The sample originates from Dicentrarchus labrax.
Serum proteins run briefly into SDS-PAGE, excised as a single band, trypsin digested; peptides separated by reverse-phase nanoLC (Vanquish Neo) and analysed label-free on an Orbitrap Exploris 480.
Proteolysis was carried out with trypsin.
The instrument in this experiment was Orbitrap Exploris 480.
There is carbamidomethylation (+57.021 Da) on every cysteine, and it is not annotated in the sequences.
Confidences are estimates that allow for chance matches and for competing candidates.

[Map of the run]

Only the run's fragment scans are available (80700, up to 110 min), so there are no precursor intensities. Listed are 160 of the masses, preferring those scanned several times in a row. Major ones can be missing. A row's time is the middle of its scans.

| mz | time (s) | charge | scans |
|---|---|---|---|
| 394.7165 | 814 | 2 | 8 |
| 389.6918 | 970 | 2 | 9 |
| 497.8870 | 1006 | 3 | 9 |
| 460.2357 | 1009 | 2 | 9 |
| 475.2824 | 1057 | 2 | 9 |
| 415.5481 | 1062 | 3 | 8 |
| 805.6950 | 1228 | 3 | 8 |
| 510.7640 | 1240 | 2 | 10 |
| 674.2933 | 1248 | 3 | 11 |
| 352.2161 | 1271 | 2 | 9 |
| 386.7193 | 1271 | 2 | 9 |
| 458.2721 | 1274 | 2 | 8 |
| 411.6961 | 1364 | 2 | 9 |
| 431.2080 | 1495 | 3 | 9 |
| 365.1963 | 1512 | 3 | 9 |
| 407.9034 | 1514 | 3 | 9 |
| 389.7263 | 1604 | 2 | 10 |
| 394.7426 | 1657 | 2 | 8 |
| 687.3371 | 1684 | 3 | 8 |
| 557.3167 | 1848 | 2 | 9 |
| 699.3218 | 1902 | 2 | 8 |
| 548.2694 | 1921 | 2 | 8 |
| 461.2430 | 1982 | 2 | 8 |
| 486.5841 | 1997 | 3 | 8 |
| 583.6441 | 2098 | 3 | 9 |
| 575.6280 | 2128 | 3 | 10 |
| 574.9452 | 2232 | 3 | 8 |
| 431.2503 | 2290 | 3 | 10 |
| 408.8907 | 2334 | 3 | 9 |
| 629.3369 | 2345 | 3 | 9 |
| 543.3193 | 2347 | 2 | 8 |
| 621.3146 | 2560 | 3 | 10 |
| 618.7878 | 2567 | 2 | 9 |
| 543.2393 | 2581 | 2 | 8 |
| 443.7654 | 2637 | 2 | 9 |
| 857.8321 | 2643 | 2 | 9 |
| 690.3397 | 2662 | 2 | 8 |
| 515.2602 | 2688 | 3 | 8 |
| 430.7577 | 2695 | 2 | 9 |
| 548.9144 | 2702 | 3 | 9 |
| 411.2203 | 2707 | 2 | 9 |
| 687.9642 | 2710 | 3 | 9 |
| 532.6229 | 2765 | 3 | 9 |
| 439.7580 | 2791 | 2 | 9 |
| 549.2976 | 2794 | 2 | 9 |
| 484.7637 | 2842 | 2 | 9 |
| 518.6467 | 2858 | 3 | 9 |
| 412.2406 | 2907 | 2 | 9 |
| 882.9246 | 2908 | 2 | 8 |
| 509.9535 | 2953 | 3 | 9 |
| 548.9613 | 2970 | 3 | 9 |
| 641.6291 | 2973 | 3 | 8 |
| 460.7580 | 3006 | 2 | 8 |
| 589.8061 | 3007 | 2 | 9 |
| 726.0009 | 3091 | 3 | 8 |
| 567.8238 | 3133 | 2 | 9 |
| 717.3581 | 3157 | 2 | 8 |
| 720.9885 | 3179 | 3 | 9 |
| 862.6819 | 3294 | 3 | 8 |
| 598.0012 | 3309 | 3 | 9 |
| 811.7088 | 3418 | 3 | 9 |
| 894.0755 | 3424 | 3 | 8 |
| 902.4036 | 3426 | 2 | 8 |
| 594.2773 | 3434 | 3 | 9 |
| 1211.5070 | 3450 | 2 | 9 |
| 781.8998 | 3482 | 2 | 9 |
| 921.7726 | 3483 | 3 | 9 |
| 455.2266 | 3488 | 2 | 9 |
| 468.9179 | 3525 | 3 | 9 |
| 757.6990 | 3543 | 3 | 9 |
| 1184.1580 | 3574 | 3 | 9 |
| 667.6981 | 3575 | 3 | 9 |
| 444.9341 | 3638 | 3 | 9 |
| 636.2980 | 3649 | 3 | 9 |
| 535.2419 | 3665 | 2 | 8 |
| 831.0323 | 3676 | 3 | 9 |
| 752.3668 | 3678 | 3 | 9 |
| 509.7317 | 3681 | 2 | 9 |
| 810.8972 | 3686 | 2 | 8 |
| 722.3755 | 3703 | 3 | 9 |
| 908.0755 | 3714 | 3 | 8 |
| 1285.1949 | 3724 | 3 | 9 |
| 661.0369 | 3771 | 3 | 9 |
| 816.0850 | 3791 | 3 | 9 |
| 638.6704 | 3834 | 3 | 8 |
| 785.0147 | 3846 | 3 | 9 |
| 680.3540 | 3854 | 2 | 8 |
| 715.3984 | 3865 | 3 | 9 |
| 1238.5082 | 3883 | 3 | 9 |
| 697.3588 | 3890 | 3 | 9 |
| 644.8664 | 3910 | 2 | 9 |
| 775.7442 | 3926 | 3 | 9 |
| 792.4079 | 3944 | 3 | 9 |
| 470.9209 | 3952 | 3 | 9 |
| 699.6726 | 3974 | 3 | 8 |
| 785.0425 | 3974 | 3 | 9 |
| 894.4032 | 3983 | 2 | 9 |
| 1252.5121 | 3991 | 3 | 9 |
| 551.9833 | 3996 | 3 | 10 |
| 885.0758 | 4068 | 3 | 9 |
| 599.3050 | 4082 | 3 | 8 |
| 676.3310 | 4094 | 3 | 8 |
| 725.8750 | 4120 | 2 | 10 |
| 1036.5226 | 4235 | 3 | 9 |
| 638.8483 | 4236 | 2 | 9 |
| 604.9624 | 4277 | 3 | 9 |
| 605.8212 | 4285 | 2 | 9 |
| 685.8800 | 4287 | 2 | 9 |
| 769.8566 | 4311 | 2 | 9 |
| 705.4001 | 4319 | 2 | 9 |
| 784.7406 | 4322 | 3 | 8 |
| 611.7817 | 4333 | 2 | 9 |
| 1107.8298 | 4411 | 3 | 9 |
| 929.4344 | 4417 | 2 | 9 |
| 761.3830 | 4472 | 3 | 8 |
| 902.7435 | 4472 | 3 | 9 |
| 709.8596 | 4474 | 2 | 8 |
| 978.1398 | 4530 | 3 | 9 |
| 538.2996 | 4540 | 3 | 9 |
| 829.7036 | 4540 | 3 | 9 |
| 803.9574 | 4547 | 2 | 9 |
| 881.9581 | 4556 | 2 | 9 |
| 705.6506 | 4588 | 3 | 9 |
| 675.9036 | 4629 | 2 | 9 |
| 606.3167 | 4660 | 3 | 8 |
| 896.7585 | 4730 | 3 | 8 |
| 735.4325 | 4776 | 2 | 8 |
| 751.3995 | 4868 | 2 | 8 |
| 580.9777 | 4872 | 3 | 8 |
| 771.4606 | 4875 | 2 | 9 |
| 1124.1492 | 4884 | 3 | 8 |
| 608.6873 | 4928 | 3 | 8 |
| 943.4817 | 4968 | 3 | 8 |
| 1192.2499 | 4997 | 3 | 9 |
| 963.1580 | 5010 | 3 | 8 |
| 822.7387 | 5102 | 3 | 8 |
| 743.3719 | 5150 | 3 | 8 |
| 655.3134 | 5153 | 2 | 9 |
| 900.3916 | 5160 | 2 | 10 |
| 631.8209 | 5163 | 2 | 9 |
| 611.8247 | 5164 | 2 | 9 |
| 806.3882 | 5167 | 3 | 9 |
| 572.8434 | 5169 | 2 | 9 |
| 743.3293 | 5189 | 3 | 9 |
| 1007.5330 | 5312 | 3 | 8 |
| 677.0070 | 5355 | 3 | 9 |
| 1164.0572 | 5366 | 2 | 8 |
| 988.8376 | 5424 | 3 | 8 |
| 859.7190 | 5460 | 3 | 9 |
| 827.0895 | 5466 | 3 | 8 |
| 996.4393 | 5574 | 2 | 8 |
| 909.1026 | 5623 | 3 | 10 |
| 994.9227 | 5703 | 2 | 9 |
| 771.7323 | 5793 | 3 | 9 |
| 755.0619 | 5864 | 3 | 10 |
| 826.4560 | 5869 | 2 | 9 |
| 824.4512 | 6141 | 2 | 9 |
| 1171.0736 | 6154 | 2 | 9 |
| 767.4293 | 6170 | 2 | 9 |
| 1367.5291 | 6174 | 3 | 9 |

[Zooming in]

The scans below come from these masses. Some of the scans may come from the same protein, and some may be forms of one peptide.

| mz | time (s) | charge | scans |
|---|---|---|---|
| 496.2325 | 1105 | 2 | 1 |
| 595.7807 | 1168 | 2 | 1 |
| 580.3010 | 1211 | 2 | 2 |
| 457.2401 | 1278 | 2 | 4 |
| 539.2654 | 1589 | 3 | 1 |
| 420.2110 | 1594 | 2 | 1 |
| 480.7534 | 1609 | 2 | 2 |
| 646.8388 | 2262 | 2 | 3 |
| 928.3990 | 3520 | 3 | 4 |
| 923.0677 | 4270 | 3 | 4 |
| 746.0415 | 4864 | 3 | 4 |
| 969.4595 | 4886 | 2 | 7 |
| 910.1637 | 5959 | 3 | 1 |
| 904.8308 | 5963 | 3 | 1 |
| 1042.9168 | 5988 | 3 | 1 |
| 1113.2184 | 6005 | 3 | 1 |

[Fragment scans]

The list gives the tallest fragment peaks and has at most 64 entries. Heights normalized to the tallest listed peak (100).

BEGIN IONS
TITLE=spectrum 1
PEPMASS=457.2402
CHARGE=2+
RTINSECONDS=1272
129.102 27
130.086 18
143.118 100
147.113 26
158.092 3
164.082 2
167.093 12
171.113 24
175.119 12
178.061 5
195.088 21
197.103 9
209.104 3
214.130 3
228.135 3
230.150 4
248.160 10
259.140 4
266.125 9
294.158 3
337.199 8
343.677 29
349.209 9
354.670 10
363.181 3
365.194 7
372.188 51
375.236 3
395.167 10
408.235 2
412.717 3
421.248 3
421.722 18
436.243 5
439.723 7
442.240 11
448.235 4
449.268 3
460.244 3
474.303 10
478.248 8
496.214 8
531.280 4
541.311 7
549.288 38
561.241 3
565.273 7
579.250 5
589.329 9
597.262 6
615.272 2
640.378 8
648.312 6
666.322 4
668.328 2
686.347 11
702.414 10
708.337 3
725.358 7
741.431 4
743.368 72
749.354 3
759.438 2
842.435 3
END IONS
Assignment: KTDHSPTK
Confidence: 45%
Also possible: another sequence or form (confidence 55%)
From: Uncharacterized protein (A0A8C4I5V1), if the peptide is right
Fragment assignments: 129.10 y1-H2O; 130.09 y1-NH3; 147.11 y1; 230.15 b2; 248.16 y2; 448.24 precursor-H2O(2+); 648.31 b6-H2O; 666.32 b6; 749.35 b7-H2O

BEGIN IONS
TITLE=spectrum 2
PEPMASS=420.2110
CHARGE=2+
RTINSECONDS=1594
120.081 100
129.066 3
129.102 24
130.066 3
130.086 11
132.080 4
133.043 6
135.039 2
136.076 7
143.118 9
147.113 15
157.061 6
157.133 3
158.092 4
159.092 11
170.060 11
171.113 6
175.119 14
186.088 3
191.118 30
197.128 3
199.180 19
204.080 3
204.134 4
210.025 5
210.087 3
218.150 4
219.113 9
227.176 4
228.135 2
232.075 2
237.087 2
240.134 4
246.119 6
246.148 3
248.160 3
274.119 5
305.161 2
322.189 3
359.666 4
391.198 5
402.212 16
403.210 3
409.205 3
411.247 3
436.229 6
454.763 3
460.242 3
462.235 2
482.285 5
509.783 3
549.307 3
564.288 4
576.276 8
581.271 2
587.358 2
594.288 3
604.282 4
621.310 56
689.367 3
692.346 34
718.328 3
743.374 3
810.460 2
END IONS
Assignment: FAGQNFR
Confidence: 99%
From: phosphopyruvate hydratase (eno1a, A0A8C4NVU4)
Fragment assignments: 120.08 imm. F; 129.07 AG internal; 158.09 y1-NH3; 175.12 y1; 186.09 GQ internal; 191.12 a2; 219.11 b2; 305.16 y2-NH3; 322.19 y2; 436.23 y3; 564.29 y4; 604.28 y5-NH3; 621.31 y5; 692.35 y6

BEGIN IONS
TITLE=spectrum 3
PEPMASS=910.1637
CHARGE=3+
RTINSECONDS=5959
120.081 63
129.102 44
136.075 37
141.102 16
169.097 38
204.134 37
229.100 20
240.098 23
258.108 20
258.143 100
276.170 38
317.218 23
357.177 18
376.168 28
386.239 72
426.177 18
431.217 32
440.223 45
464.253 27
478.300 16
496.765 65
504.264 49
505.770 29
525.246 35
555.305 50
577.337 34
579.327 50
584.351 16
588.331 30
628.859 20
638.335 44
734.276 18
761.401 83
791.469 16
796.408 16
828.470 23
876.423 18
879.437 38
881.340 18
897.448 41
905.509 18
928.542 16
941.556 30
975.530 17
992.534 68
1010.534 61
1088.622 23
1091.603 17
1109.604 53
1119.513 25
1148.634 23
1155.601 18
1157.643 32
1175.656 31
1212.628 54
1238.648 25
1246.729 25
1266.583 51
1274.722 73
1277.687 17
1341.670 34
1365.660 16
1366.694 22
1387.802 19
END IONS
Assignment: LSINRPFLFSVIEGYSNTILM(+15.99)LGK
Confidence: 99%
From: Angiotensinogen (agt, A0A8C4E112)
Fragment assignments: 120.08 imm. F; 129.10 y1-H2O; 136.08 imm. Y; 204.13 y2; 317.22 y3; 464.25 y4; 577.34 y5; 579.33 b10-H2O(2+); 584.35 b5; 588.33 b10(2+); 628.86 b11-H2O(2+); 791.47 y7; 828.47 b7; 905.51 y8; 928.54 y9-CH4SO; 941.56 b8; 992.53 y9; 1088.62 b9; 1091.60 y10-CH4SO; 1148.63 y11-CH4SO; 1155.60 y10; 1157.64 b10-H2O; 1175.66 b10; 1212.63 y11; 1246.73 a11; 1274.72 b11; 1341.67 y12; 1387.80 b12
Probable co-eluting peptide: CPPAVIGTTLVEQVFNEDPMFKPAA/3 at m/z 911.12, with 258.14 y3; 386.24 y4; 426.18 b4; 525.25 b5; 638.34 b6; 761.40 y7; 876.42 y8; 897.45 b9; 1010.53 b10; 1109.60 b11; 1119.51 y10; 1238.65 b12; 1266.58 y11; 1366.69 b13

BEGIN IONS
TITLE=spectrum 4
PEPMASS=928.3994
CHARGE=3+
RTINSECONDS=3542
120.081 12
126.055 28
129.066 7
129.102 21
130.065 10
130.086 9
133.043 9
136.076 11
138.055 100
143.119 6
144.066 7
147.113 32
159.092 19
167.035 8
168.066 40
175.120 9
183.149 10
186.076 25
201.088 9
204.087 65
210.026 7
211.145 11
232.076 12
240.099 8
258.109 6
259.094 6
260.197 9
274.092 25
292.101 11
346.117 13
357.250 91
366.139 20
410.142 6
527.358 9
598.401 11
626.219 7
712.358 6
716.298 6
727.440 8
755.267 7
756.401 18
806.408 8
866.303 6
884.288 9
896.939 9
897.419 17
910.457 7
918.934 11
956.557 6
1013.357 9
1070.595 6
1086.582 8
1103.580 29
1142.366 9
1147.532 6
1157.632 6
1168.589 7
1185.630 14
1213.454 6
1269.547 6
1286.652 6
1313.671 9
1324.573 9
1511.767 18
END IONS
Assignment: FDM(+15.99)SEEEEEAEQQDNTQEAGIPLK
Confidence: 99%
From: Angiotensinogen (agt, A0A8C4E112)
Fragment assignments: 120.08 imm. F; 129.10 y1-H2O; 130.09 y1-NH3; 147.11 y1; 240.10 EAG-H2O internal; 258.11 EAG internal; 260.20 y2; 357.25 y3; 410.14 b3; 527.36 y5; 598.40 y6; 626.22 b5; 712.36 y13-H2O(2+); 727.44 y7; 755.27 b6; 866.30 b7-H2O; 884.29 b7; 956.56 y9; 1013.36 b8; 1070.60 y10; 1142.37 b9; 1168.59 y11-NH3; 1185.63 y11; 1213.45 b10; 1313.67 y12

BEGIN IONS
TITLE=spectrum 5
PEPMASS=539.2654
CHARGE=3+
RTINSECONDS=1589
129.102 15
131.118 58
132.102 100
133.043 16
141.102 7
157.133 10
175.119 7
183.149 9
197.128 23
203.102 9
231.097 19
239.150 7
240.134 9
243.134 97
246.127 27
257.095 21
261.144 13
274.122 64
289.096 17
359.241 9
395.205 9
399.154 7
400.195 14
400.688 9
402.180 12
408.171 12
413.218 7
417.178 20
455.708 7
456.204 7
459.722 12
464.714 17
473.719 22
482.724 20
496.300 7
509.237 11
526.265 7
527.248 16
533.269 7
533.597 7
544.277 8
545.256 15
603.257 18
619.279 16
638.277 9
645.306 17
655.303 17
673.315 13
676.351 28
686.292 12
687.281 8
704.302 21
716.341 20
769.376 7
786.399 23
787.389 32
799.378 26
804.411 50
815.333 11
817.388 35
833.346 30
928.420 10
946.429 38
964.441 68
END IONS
Assignment: SPSPSFITIESTRR, carrying a potassium ion in place of a proton (+37.956 Da) at an undetermined site
Confidence: 40%
Also possible: another sequence or form (confidence 60%)
From: Uncharacterized protein (A0A8C4I5V1), if the peptide is right
Fragment assignments: 175.12 y1; 400.20 y6(2+); 456.20 b5; 533.27 precursor-H2O(3+); 533.60 precursor-NH3(3+); 686.29 y5; 716.34 y12(2+); 799.38 y6; 817.39 b8

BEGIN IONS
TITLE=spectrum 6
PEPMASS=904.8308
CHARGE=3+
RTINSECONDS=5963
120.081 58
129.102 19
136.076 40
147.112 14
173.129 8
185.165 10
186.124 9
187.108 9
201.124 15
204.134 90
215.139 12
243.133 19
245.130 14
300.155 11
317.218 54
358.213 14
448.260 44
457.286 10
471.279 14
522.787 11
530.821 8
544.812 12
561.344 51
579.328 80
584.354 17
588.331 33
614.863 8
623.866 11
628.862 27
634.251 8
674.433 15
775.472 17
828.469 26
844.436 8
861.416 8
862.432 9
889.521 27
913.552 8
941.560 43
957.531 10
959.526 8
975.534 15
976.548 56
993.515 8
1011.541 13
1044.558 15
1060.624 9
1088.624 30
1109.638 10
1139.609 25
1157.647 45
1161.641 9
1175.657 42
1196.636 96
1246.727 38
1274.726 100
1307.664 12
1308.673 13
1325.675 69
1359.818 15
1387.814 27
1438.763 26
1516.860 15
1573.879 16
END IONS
Relative to scan 3, this peptide measures about 16.00 Da lighter. The peaks in common include scan 3's b8, b9, b10, b10(2+), b11, b12, y2 and y3. Shifted by that mass: that scan's y4 to 448.26, y5 to 561.34, y7 to 775.47, y8 to 889.52, y9 to 976.55.
Assignment: LSINRPFLFSVIEGYSNTILMLGK
Confidence: 99%
From: Angiotensinogen (agt, A0A8C4E112)
Fragment assignments: 120.08 imm. F; 129.10 y1-H2O; 136.08 imm. Y; 147.11 y1; 173.13 a2; 186.12 y2-H2O; 187.11 y2-NH3; 201.12 b2; 204.13 y2; 215.14 TI internal; 243.13 IE internal; 245.13 PF internal; 300.16 IEG internal; 317.22 y3; 358.21 PFL internal; 448.26 y4; 471.28 b8(2+); 544.81 b9(2+); 561.34 y5; 579.33 b10-H2O(2+); 584.35 b5; 588.33 b10(2+); 628.86 b11-H2O(2+); 674.43 y6; 775.47 y7; 828.47 b7; 889.52 y8; 941.56 b8; 959.53 y9-NH3; 976.55 y9; 1060.62 a9; 1088.62 b9; 1139.61 y10; 1157.65 b10-H2O; 1175.66 b10; 1196.64 y11; 1246.73 a11; 1274.73 b11; 1307.66 y12-H2O; 1308.67 y12-NH3; 1325.68 y12; 1359.82 a12; 1387.81 b12; 1438.76 y13; 1516.86 b13; 1573.88 b14

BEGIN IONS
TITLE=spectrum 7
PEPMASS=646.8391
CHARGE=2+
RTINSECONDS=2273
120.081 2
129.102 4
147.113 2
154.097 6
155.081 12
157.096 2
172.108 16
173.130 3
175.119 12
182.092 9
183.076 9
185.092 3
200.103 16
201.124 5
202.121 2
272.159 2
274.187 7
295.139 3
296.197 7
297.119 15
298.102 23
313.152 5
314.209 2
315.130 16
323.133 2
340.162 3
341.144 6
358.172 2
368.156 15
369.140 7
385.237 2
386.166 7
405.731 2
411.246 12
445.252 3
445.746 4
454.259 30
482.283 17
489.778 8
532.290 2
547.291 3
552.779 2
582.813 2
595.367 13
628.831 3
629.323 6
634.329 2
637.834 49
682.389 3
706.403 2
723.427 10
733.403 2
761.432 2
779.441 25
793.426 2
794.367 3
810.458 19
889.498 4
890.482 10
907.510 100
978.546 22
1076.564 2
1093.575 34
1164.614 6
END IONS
Assignment: GAADRVKESFGR
Confidence: 25%
Also possible: another sequence or form (confidence 75%)
From: Zgc:65997 (zgc:65997, A0A8P4KI41), if the peptide is right
Fragment assignments: 120.08 imm. F; 172.11 a3; 175.12 y1; 182.09 b3-H2O; 200.10 b3; 297.12 b4-H2O; 315.13 b4; 489.78 y8(2+); 547.29 y9(2+); 582.81 y10(2+); 637.83 precursor-H2O(2+); 978.55 y8; 1093.58 y9; 1164.61 y10

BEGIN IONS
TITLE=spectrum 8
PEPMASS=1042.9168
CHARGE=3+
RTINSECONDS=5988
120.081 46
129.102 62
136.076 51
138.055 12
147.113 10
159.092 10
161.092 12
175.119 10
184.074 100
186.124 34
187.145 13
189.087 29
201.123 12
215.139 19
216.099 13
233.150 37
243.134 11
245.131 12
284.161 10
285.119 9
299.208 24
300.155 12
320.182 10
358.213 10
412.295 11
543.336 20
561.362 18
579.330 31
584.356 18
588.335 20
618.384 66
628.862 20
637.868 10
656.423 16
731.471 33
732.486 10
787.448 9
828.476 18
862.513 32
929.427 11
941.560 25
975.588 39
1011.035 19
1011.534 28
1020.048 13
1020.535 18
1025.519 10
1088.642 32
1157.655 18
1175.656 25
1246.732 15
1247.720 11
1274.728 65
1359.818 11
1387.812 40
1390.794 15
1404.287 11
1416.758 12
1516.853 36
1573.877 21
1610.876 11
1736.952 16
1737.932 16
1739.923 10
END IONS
Compared with scan 6, this peptide measures about 414.26 Da heavier. Shared peaks include scan 6's b8, b9, b10, b10(2+), b11, b12, b13 and b14. Moved by the same mass: scan 6's y1 to 561.36 (y5 here), y2 to 618.38 (y6 here), y3 to 731.47 (y7 here), y4 to 862.51 (y8 here), y5 to 975.59 (y9 here).
Assignment: LSINRPFLFSVIEGYSNTILMLGKISTL
Confidence: 99%
From: Angiotensinogen (agt, A0A8C4E112)
Fragment assignments: 120.08 imm. F; 136.08 imm. Y; 161.09 ST-CO internal; 186.12 GK internal; 189.09 ST internal; 201.12 b2; 215.14 y2-H2O; 216.10 NT internal; 233.15 y2; 243.13 IE internal; 245.13 PF internal; 284.16 b5-NH3(2+); 299.21 LGK internal; 300.16 IEG internal; 320.18 y3; 358.21 PFL internal; 412.30 LGKI internal; 561.36 y5; 579.33 b10-H2O(2+); 584.36 b5; 588.34 b10(2+); 618.38 y6; 628.86 b11-H2O(2+); 637.87 b11(2+); 731.47 y7; 787.45 b14(2+); 828.48 b7; 862.51 y8; 941.56 b8; 975.59 y9; 1011.04 b18-H2O(2+); 1011.53 b18-NH3(2+); 1020.05 b18(2+); 1088.64 b9; 1157.66 b10-H2O; 1175.66 b10; 1246.73 a11; 1274.73 b11; 1359.82 a12; 1387.81 b12; 1390.79 y13; 1404.29 b25(2+); 1516.85 b13; 1573.88 b14; 1610.88 y15; 1736.95 b15; 1739.92 y16

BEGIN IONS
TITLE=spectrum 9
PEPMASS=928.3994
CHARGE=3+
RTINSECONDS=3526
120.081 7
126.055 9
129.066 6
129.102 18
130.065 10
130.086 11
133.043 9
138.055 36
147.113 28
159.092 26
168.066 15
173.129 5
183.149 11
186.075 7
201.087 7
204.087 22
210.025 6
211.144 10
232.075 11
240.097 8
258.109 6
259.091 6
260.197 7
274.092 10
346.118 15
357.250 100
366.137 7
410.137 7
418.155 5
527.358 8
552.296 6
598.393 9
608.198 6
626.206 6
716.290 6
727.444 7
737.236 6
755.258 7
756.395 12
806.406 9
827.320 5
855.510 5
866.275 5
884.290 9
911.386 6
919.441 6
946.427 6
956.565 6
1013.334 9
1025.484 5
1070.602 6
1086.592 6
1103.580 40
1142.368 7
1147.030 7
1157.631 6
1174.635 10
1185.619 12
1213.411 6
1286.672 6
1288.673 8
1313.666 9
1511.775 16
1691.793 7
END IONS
The same precursor as scan 4 and at about the same time. The peaks in common include scan 4's y2, y3, y5, y6, y7, y10, y11 and y12.
Assignment: FDM(+15.99)SEEEEEAEQQDNTQEAGIPLK
Confidence: 99%
From: Angiotensinogen (agt, A0A8C4E112)
Fragment assignments: 120.08 imm. F; 129.10 y1-H2O; 130.09 y1-NH3; 147.11 y1; 240.10 EAG-H2O internal; 258.11 EAG internal; 260.20 y2; 357.25 y3; 410.14 b3; 527.36 y5; 598.39 y6; 608.20 b5-H2O; 626.21 b5; 727.44 y7; 737.24 b6-H2O; 755.26 b6; 855.51 y8; 866.28 b7-H2O; 884.29 b7; 1013.33 b8; 1070.60 y10; 1142.37 b9; 1185.62 y11; 1213.41 b10; 1313.67 y12

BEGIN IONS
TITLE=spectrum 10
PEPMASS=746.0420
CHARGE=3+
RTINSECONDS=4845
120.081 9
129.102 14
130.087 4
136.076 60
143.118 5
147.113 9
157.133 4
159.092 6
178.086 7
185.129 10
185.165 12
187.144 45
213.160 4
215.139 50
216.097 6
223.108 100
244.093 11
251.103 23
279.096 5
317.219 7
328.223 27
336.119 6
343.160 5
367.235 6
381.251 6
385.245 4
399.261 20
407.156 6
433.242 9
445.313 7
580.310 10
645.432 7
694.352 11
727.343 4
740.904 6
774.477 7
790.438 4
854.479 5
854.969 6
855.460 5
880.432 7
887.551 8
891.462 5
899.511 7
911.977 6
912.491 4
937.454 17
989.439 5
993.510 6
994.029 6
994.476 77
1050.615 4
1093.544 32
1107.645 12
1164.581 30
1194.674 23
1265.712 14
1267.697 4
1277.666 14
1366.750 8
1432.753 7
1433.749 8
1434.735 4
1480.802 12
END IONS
Assignment: SYYDGAVNTASGYLESIKGLK
Confidence: 99%
From: Apolipoprotein C-II (A0A8C4D9U4)
Fragment assignments: 129.10 y1-H2O; 130.09 y1-NH3; 136.08 imm. Y; 147.11 y1; 216.10 ASG internal; 223.11 a2; 244.09 DGA internal; 251.10 b2; 317.22 y3; 336.12 YDG internal; 343.16 DGAV internal; 407.16 YDGA internal; 445.31 y4; 645.43 y6; 740.90 y14(2+); 774.48 y7; 790.44 y15(2+); 854.48 y17(2+); 887.55 y8; 911.98 y18(2+); 993.51 y19(2+); 1050.62 y9; 1107.65 y10; 1194.67 y11; 1265.71 y12; 1366.75 y13; 1480.80 y14
Probable co-eluting peptide: TLLAVGGWNFGTQK/2 at m/z 746.40, with 215.14 b2; 328.22 b3; 399.26 b4; 433.24 y4; 580.31 y5; 694.35 y6; 880.43 y7; 912.49 b9; 937.45 y8; 994.48 y9; 1093.54 y10; 1164.58 y11; 1277.67 y12

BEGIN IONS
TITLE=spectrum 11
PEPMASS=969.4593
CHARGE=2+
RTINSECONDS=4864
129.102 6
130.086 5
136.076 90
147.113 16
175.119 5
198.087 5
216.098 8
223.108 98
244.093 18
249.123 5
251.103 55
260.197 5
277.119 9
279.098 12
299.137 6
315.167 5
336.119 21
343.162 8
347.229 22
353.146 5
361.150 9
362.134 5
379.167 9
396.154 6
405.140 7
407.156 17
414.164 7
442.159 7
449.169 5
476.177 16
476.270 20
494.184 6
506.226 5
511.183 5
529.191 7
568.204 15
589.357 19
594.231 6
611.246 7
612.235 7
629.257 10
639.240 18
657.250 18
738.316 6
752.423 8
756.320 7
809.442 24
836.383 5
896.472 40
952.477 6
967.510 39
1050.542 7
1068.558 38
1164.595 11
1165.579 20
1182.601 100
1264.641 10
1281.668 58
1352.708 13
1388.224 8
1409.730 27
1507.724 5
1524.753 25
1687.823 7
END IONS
Compared with scan 10, this peptide measures about 298.20 Da lighter. The peaks in common include scan 10's b2 and y1. Moved by the same mass: that scan's y6 to 347.23 (y3 here), y7 to 476.27 (y4 here), y8 to 589.36 (y5 here), y9 to 752.42 (y6 here), y10 to 809.44 (y7 here).
Assignment: SYYDGAVNTASGYLESIK
Confidence: 99%
From: Apolipoprotein C-II (A0A8C4D9U4)
Fragment assignments: 129.10 y1-H2O; 130.09 y1-NH3; 136.08 imm. Y; 147.11 y1; 198.09 NT-H2O internal; 216.10 NT internal; 223.11 a2; 244.09 DGA internal; 251.10 b2; 260.20 y2; 279.10 YD internal; 315.17 VNT internal; 336.12 YDG internal; 343.16 DGAV internal; 347.23 y3; 396.15 b3-H2O; 407.16 YDGA internal; 414.16 b3; 442.16 YYD internal; 476.27 y4; 511.18 b4-H2O; 529.19 b4; 568.20 b5-H2O; 589.36 y5; 629.26 a6; 639.24 b6-H2O; 657.25 b6; 738.32 b7-H2O; 752.42 y6; 756.32 b7; 809.44 y7; 896.47 y8; 967.51 y9; 1050.54 y10-H2O; 1068.56 y10; 1164.60 y11-H2O; 1165.58 y11-NH3; 1182.60 y11; 1264.64 y12-NH3; 1281.67 y12; 1352.71 y13; 1409.73 y14; 1507.72 y15-NH3; 1524.75 y15; 1687.82 y16

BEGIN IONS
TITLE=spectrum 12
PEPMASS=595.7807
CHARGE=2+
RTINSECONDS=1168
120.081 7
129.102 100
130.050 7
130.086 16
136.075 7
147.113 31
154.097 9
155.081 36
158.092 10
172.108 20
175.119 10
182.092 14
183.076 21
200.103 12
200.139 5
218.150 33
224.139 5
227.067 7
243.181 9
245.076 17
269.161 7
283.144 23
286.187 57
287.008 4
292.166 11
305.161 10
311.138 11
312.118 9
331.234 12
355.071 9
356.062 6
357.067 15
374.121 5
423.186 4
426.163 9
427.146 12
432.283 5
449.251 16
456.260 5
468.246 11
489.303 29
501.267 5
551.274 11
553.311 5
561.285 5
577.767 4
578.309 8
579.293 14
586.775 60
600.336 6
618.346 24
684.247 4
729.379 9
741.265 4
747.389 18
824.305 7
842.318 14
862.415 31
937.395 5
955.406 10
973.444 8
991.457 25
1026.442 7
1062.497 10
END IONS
Assignment: QAEDEEGTLAK
Confidence: 99%
From: Apolipoprotein C-II (A0A8C4D9U4)
Fragment assignments: 129.10 y1-H2O; 130.09 y1-NH3; 147.11 y1; 172.11 a2; 182.09 b2-H2O; 183.08 b2-NH3; 200.10 b2; 200.14 y2-H2O; 218.15 y2; 227.07 ED-H2O internal; 245.08 ED internal; 311.14 b3-H2O; 312.12 b3-NH3; 331.23 y3; 374.12 EDE internal; 426.16 b4-H2O; 427.15 b4-NH3; 432.28 y4; 489.30 y5; 586.78 precursor-H2O(2+); 600.34 y6-H2O; 618.35 y6; 684.25 b6-H2O; 729.38 y7-H2O; 741.27 b7-H2O; 747.39 y7; 842.32 b8-H2O; 862.42 y8; 955.41 b9-H2O; 973.44 y9-H2O; 991.46 y9; 1026.44 b10-H2O; 1062.50 y10

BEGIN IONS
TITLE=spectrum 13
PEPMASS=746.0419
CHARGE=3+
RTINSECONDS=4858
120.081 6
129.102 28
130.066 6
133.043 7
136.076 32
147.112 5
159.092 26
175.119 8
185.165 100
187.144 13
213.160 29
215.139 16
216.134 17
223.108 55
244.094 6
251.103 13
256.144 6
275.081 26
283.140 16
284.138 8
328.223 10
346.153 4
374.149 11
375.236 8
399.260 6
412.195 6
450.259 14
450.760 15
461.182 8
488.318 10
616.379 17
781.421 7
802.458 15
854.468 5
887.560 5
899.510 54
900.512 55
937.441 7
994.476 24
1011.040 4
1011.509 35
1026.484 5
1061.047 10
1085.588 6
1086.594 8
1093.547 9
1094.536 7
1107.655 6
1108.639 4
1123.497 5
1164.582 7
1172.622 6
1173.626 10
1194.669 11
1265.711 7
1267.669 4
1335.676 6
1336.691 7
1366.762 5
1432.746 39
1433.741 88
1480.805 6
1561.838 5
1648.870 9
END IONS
Same precursor as scan 10 and at about the same time. Recurring here: that scan's y1, y8, y10, y11, y12, y13, y14 and y17(2+).
Assignment: SYYDGAVNTASGYLESIKGLK
Confidence: 90%
From: Apolipoprotein C-II (A0A8C4D9U4)
Fragment assignments: 129.10 y1-H2O; 136.08 imm. Y; 147.11 y1; 223.11 a2; 251.10 b2; 781.42 y15-H2O(2+); 854.47 y17(2+); 887.56 y8; 1107.66 y10; 1194.67 y11; 1265.71 y12; 1366.76 y13; 1480.81 y14; 1561.84 y15-H2O
Probable co-eluting peptide: IVGGCVSKPYSWPWQISLR/3 at m/z 745.06, with 175.12 y1; 213.16 b2; 375.24 y3; 488.32 y4; 616.38 y5; 802.46 y6; 899.51 y7; 1085.59 y8; 1172.62 y9; 1432.75 y11

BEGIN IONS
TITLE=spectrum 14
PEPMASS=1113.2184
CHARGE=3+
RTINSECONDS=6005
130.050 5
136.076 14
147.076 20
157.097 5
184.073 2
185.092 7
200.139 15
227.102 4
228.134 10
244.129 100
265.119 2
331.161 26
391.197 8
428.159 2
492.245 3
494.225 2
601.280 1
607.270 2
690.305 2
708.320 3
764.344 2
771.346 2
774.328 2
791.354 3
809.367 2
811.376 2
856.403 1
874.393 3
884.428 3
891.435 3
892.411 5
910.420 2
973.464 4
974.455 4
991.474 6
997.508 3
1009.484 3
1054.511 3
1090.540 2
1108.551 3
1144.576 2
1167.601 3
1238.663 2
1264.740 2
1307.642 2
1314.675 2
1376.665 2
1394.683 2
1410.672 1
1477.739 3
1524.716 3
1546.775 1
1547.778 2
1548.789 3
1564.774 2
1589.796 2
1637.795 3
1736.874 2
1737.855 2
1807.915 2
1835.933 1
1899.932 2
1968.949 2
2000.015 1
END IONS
Assignment: NLYTDTTTVVSTYAGILNDQIYHIFYSPQ
Confidence: 99%
From: Apolipoprotein C-II (A0A8C4D9U4)
Fragment assignments: 130.05 y1-NH3; 136.08 imm. Y; 147.08 y1; 157.10 SP-CO internal; 185.09 SP internal; 200.14 a2; 227.10 y2-NH3; 228.13 b2; 244.13 y2; 265.12 YT internal; 331.16 y3; 391.20 b3; 492.25 b4; 494.23 y4; 607.27 b5; 690.31 b6-H2O; 708.32 b6; 791.35 b7-H2O; 809.37 b7; 891.44 y7; 892.41 b8-H2O; 910.42 b8; 991.47 b9-H2O; 1009.48 b9; 1090.54 b10-H2O; 1108.55 b10; 1410.67 y11; 1524.72 y12; 1637.80 y13; 1807.92 y15

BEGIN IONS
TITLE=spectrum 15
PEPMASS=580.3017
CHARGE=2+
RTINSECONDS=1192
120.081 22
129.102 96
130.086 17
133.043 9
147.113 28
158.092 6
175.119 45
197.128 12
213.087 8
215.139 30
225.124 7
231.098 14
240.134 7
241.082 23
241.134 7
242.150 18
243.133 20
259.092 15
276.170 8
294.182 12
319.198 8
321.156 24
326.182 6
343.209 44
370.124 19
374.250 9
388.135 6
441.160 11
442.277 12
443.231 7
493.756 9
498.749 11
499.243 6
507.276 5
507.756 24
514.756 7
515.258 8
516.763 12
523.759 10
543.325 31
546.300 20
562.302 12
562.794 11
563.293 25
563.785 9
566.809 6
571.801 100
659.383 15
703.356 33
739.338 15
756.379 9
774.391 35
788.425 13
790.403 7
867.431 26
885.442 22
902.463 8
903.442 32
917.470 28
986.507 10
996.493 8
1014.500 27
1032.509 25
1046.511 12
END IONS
Assignment: IEEELGDKAR
Confidence: 99%
From: phosphopyruvate hydratase (eno1a, A0A8C4NVU4)
Fragment assignments: 158.09 y1-NH3; 175.12 y1; 215.14 a2; 225.12 b2-H2O; 243.13 b2; 374.25 y3; 514.76 y9-H2O(2+); 515.26 y9-H2O(2+)+i; 523.76 y9(2+); 546.30 y5; 659.38 y6; 788.43 y7; 917.47 y8; 1046.51 y9
Probable co-eluting peptide: EEEACTVPAR/2 at m/z 581.26, with 259.09 b2; 343.21 y3; 388.14 b3; 442.28 y4; 543.33 y5; 703.36 y6; 774.39 y7

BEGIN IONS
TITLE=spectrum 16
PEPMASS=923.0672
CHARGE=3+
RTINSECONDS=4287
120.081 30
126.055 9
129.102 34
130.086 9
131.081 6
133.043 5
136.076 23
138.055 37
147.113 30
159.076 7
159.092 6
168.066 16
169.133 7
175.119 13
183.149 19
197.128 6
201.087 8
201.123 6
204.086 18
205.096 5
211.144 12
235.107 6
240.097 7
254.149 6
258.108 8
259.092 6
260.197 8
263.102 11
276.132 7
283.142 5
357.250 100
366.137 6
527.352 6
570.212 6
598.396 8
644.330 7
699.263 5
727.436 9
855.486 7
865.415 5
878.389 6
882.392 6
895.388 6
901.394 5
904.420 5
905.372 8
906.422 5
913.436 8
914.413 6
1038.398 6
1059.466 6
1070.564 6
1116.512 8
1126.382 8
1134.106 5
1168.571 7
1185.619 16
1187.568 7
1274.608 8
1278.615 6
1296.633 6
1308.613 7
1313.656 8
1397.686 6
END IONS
Relative to scan 4, the neutral mass is about 16.00 Da lighter. Shared peaks include that scan's y1, y2, y3, y5, y6, y7, y11 and y12. Shifted by that mass: scan 4's b9 to 1126.38.
Assignment: FDMSEEEEEAEQQDNTQEAGIPLK
Confidence: 99%
From: Angiotensinogen (agt, A0A8C4E112)
Fragment assignments: 120.08 imm. F; 129.10 y1-H2O; 130.09 y1-NH3; 147.11 y1; 235.11 a2; 240.10 EAG-H2O internal; 258.11 EAG internal; 260.20 y2; 263.10 b2; 357.25 y3; 527.35 y5; 598.40 y6; 727.44 y7; 855.49 y8; 1070.56 y10; 1126.38 b9; 1168.57 y11-NH3; 1185.62 y11; 1296.63 y12-NH3; 1313.66 y12

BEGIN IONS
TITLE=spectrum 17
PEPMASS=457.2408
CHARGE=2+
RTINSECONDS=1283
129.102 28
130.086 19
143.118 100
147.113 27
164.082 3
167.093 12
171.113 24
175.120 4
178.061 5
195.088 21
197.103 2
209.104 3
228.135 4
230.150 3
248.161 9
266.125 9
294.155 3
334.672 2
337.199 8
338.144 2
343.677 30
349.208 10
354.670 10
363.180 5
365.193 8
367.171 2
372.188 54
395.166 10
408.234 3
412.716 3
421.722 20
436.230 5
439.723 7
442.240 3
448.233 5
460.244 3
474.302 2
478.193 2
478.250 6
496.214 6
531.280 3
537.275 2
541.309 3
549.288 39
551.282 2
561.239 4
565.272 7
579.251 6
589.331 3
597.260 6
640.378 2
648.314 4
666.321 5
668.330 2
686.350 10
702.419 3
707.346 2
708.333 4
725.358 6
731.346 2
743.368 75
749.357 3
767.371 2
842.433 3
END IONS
Assignment: KNFEFTK
Confidence: 35%
Also possible: KTDHSPTK (confidence 10%); another sequence or form (confidence 55%)
Fragment assignments (best match): 129.10 y1-H2O; 130.09 y1-NH3; 147.11 y1; 230.15 y2-H2O; 248.16 y2; 448.23 precursor-H2O(2+); 648.31 b5-H2O; 666.32 b5; 749.36 b6-H2O; 767.37 b6

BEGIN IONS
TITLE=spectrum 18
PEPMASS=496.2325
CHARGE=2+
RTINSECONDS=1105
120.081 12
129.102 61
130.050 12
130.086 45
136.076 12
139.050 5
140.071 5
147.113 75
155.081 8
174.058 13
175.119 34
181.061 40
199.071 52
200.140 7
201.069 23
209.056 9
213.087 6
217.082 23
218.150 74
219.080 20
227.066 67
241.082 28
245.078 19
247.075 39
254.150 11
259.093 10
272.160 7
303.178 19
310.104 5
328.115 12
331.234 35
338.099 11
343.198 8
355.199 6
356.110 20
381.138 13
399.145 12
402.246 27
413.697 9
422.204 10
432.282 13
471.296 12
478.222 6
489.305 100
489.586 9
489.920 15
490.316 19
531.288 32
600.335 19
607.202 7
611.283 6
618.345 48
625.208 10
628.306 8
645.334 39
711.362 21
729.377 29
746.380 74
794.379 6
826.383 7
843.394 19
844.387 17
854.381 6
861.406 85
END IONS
Against scan 12, this peptide measures about 199.10 Da lighter. Recurring here: scan 12's y1, y2, y3, y4, y5 and y6.
Assignment: EDEEGTLAK
Confidence: 99%
From: Apolipoprotein C-II (A0A8C4D9U4)
Fragment assignments: 129.10 y1-H2O; 130.09 y1-NH3; 147.11 y1; 200.14 y2-H2O; 217.08 a2; 218.15 y2; 227.07 b2-H2O; 245.08 b2; 254.15 GTL-H2O internal; 272.16 GTL internal; 331.23 y3; 343.20 GTLA internal; 356.11 b3-H2O; 432.28 y4; 471.30 y5-H2O; 489.31 y5; 600.34 y6-H2O; 618.35 y6; 729.38 y7-H2O

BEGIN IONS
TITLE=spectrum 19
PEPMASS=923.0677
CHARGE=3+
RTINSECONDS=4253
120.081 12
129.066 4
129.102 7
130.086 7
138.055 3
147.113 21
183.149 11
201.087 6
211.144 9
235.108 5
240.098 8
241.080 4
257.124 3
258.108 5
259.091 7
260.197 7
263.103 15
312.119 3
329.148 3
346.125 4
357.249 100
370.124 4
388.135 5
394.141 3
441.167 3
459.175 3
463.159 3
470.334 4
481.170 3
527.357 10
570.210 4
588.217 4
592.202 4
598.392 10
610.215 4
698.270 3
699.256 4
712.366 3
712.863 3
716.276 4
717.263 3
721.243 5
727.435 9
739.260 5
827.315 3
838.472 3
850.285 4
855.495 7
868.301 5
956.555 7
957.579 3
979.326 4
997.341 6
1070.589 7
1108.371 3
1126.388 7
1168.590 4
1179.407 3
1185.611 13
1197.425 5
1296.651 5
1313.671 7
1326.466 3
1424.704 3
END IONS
The same precursor as scan 16. Recurring here: that scan's y2, y3, y5, y6, y7, y8, y11 and y12.
Assignment: FDMSEEEEEAEQQDNTQEAGIPLK
Confidence: 99%
From: Angiotensinogen (agt, A0A8C4E112)
Fragment assignments: 120.08 imm. F; 129.07 AG internal; 129.10 y1-H2O; 130.09 y1-NH3; 147.11 y1; 183.15 IP-CO internal; 201.09 EA internal; 211.14 IP internal; 235.11 a2; 240.10 EQ-H2O internal; 241.08 EE-H2O internal; 257.12 QQ internal; 258.11 EQ internal; 259.09 EE internal; 260.20 y2; 263.10 b2; 329.15 AEQ internal; 346.13 SEE internal; 357.25 y3; 370.12 EEE-H2O internal; 388.14 EEE internal; 394.14 b3; 459.18 EEEA internal; 470.33 y4; 481.17 b4; 527.36 y5; 592.20 b5-H2O; 598.39 y6; 610.22 b5; 712.37 y13-H2O(2+); 712.86 y13-H2O(2+)+i; 721.24 b6-H2O; 727.44 y7; 739.26 b6; 838.47 y8-NH3; 850.29 b7-H2O; 855.50 y8; 868.30 b7; 979.33 b8-H2O; 997.34 b8; 1070.59 y10; 1108.37 b9-H2O; 1126.39 b9; 1168.59 y11-NH3; 1179.41 b10-H2O; 1185.61 y11; 1197.43 b10; 1296.65 y12-NH3; 1313.67 y12; 1326.47 b11; 1424.70 y13-NH3

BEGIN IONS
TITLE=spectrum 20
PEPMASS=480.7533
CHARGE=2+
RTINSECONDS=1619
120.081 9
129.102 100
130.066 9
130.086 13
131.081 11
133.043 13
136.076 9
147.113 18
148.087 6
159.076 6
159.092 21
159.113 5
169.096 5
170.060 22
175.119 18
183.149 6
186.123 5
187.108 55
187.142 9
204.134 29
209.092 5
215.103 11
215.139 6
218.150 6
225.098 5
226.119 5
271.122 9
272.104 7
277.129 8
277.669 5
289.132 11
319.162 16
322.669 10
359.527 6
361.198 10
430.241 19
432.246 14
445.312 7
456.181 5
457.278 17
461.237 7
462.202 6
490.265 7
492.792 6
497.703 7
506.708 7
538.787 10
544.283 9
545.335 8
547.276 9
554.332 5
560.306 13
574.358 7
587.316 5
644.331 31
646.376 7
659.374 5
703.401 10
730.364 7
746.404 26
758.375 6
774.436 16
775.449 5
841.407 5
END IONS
Assignment: DVSVVDQAK
Confidence: 99%
From: phosphopyruvate hydratase (eno1a, A0A8C4NVU4)
Fragment assignments: 129.10 y1-H2O; 130.09 y1-NH3; 147.11 y1; 187.11 a2; 215.10 b2; 218.15 y2; 461.24 y4; 560.31 y5; 659.37 y6; 746.40 y7
Probable co-eluting peptide: NKITPLAEEVKAK/3 at m/z 480.95, with 445.31 y4; 457.28 b4; 554.33 b5; 574.36 y5; 703.40 y6; 774.44 y7

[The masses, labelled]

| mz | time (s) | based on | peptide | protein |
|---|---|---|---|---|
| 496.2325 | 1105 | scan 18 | EDEEGTLAK | Apolipoprotein C-II (A0A8C4D9U4) |
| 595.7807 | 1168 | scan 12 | QAEDEEGTLAK | Apolipoprotein C-II (A0A8C4D9U4) |
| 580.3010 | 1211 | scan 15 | IEEELGDKAR | eno1a |
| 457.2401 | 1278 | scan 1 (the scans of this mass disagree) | KTDHSPTK (only a guess) | Uncharacterized protein (A0A8C4I5V1), if the peptide is right |
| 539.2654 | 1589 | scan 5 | SPSPSFITIESTRR with a potassium ion in place of a proton (+37.956 Da); the site is not settled (only a guess) | Uncharacterized protein (A0A8C4I5V1), if the peptide is right |
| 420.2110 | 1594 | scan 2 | FAGQNFR | eno1a |
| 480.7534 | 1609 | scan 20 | DVSVVDQAK | eno1a |
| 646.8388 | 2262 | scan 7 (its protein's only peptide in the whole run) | GAADRVKESFGR (only a guess) | Zgc:65997 (A0A8P4KI41), if the peptide is right (rests on one peptide) |
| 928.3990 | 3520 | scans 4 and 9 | FDM(+15.99)SEEEEEAEQQDNTQEAGIPLK | agt |
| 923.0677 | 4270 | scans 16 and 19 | FDMSEEEEEAEQQDNTQEAGIPLK | agt |
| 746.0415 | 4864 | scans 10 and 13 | SYYDGAVNTASGYLESIKGLK | Apolipoprotein C-II (A0A8C4D9U4) |
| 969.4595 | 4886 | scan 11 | SYYDGAVNTASGYLESIK | Apolipoprotein C-II (A0A8C4D9U4) |
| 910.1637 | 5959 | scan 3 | LSINRPFLFSVIEGYSNTILM(+15.99)LGK | agt |
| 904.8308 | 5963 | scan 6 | LSINRPFLFSVIEGYSNTILMLGK | agt |
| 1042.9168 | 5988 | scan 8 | LSINRPFLFSVIEGYSNTILMLGKISTL | agt |
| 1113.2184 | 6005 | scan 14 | NLYTDTTTVVSTYAGILNDQIYHIFYSPQ | Apolipoprotein C-II (A0A8C4D9U4) |

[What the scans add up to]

- Scans 2, 15 and 20: 3 peptides of phosphopyruvate hydratase (eno1a, A0A8C4NVU4). These scans cover residues 81-89 and 424-440 of its 443 residues.
- Scans 3, 4, 6, 8, 9, 16 and 19: 3 peptides of Angiotensinogen (agt, A0A8C4E112). These scans cover residues 411-462 of its 462 residues.
- Scans 10, 11, 12, 13, 14 and 18: 5 peptides of Apolipoprotein C-II (A0A8C4D9U4). These scans cover residues 40-50, 57-77 and 84-112 of its 112 residues.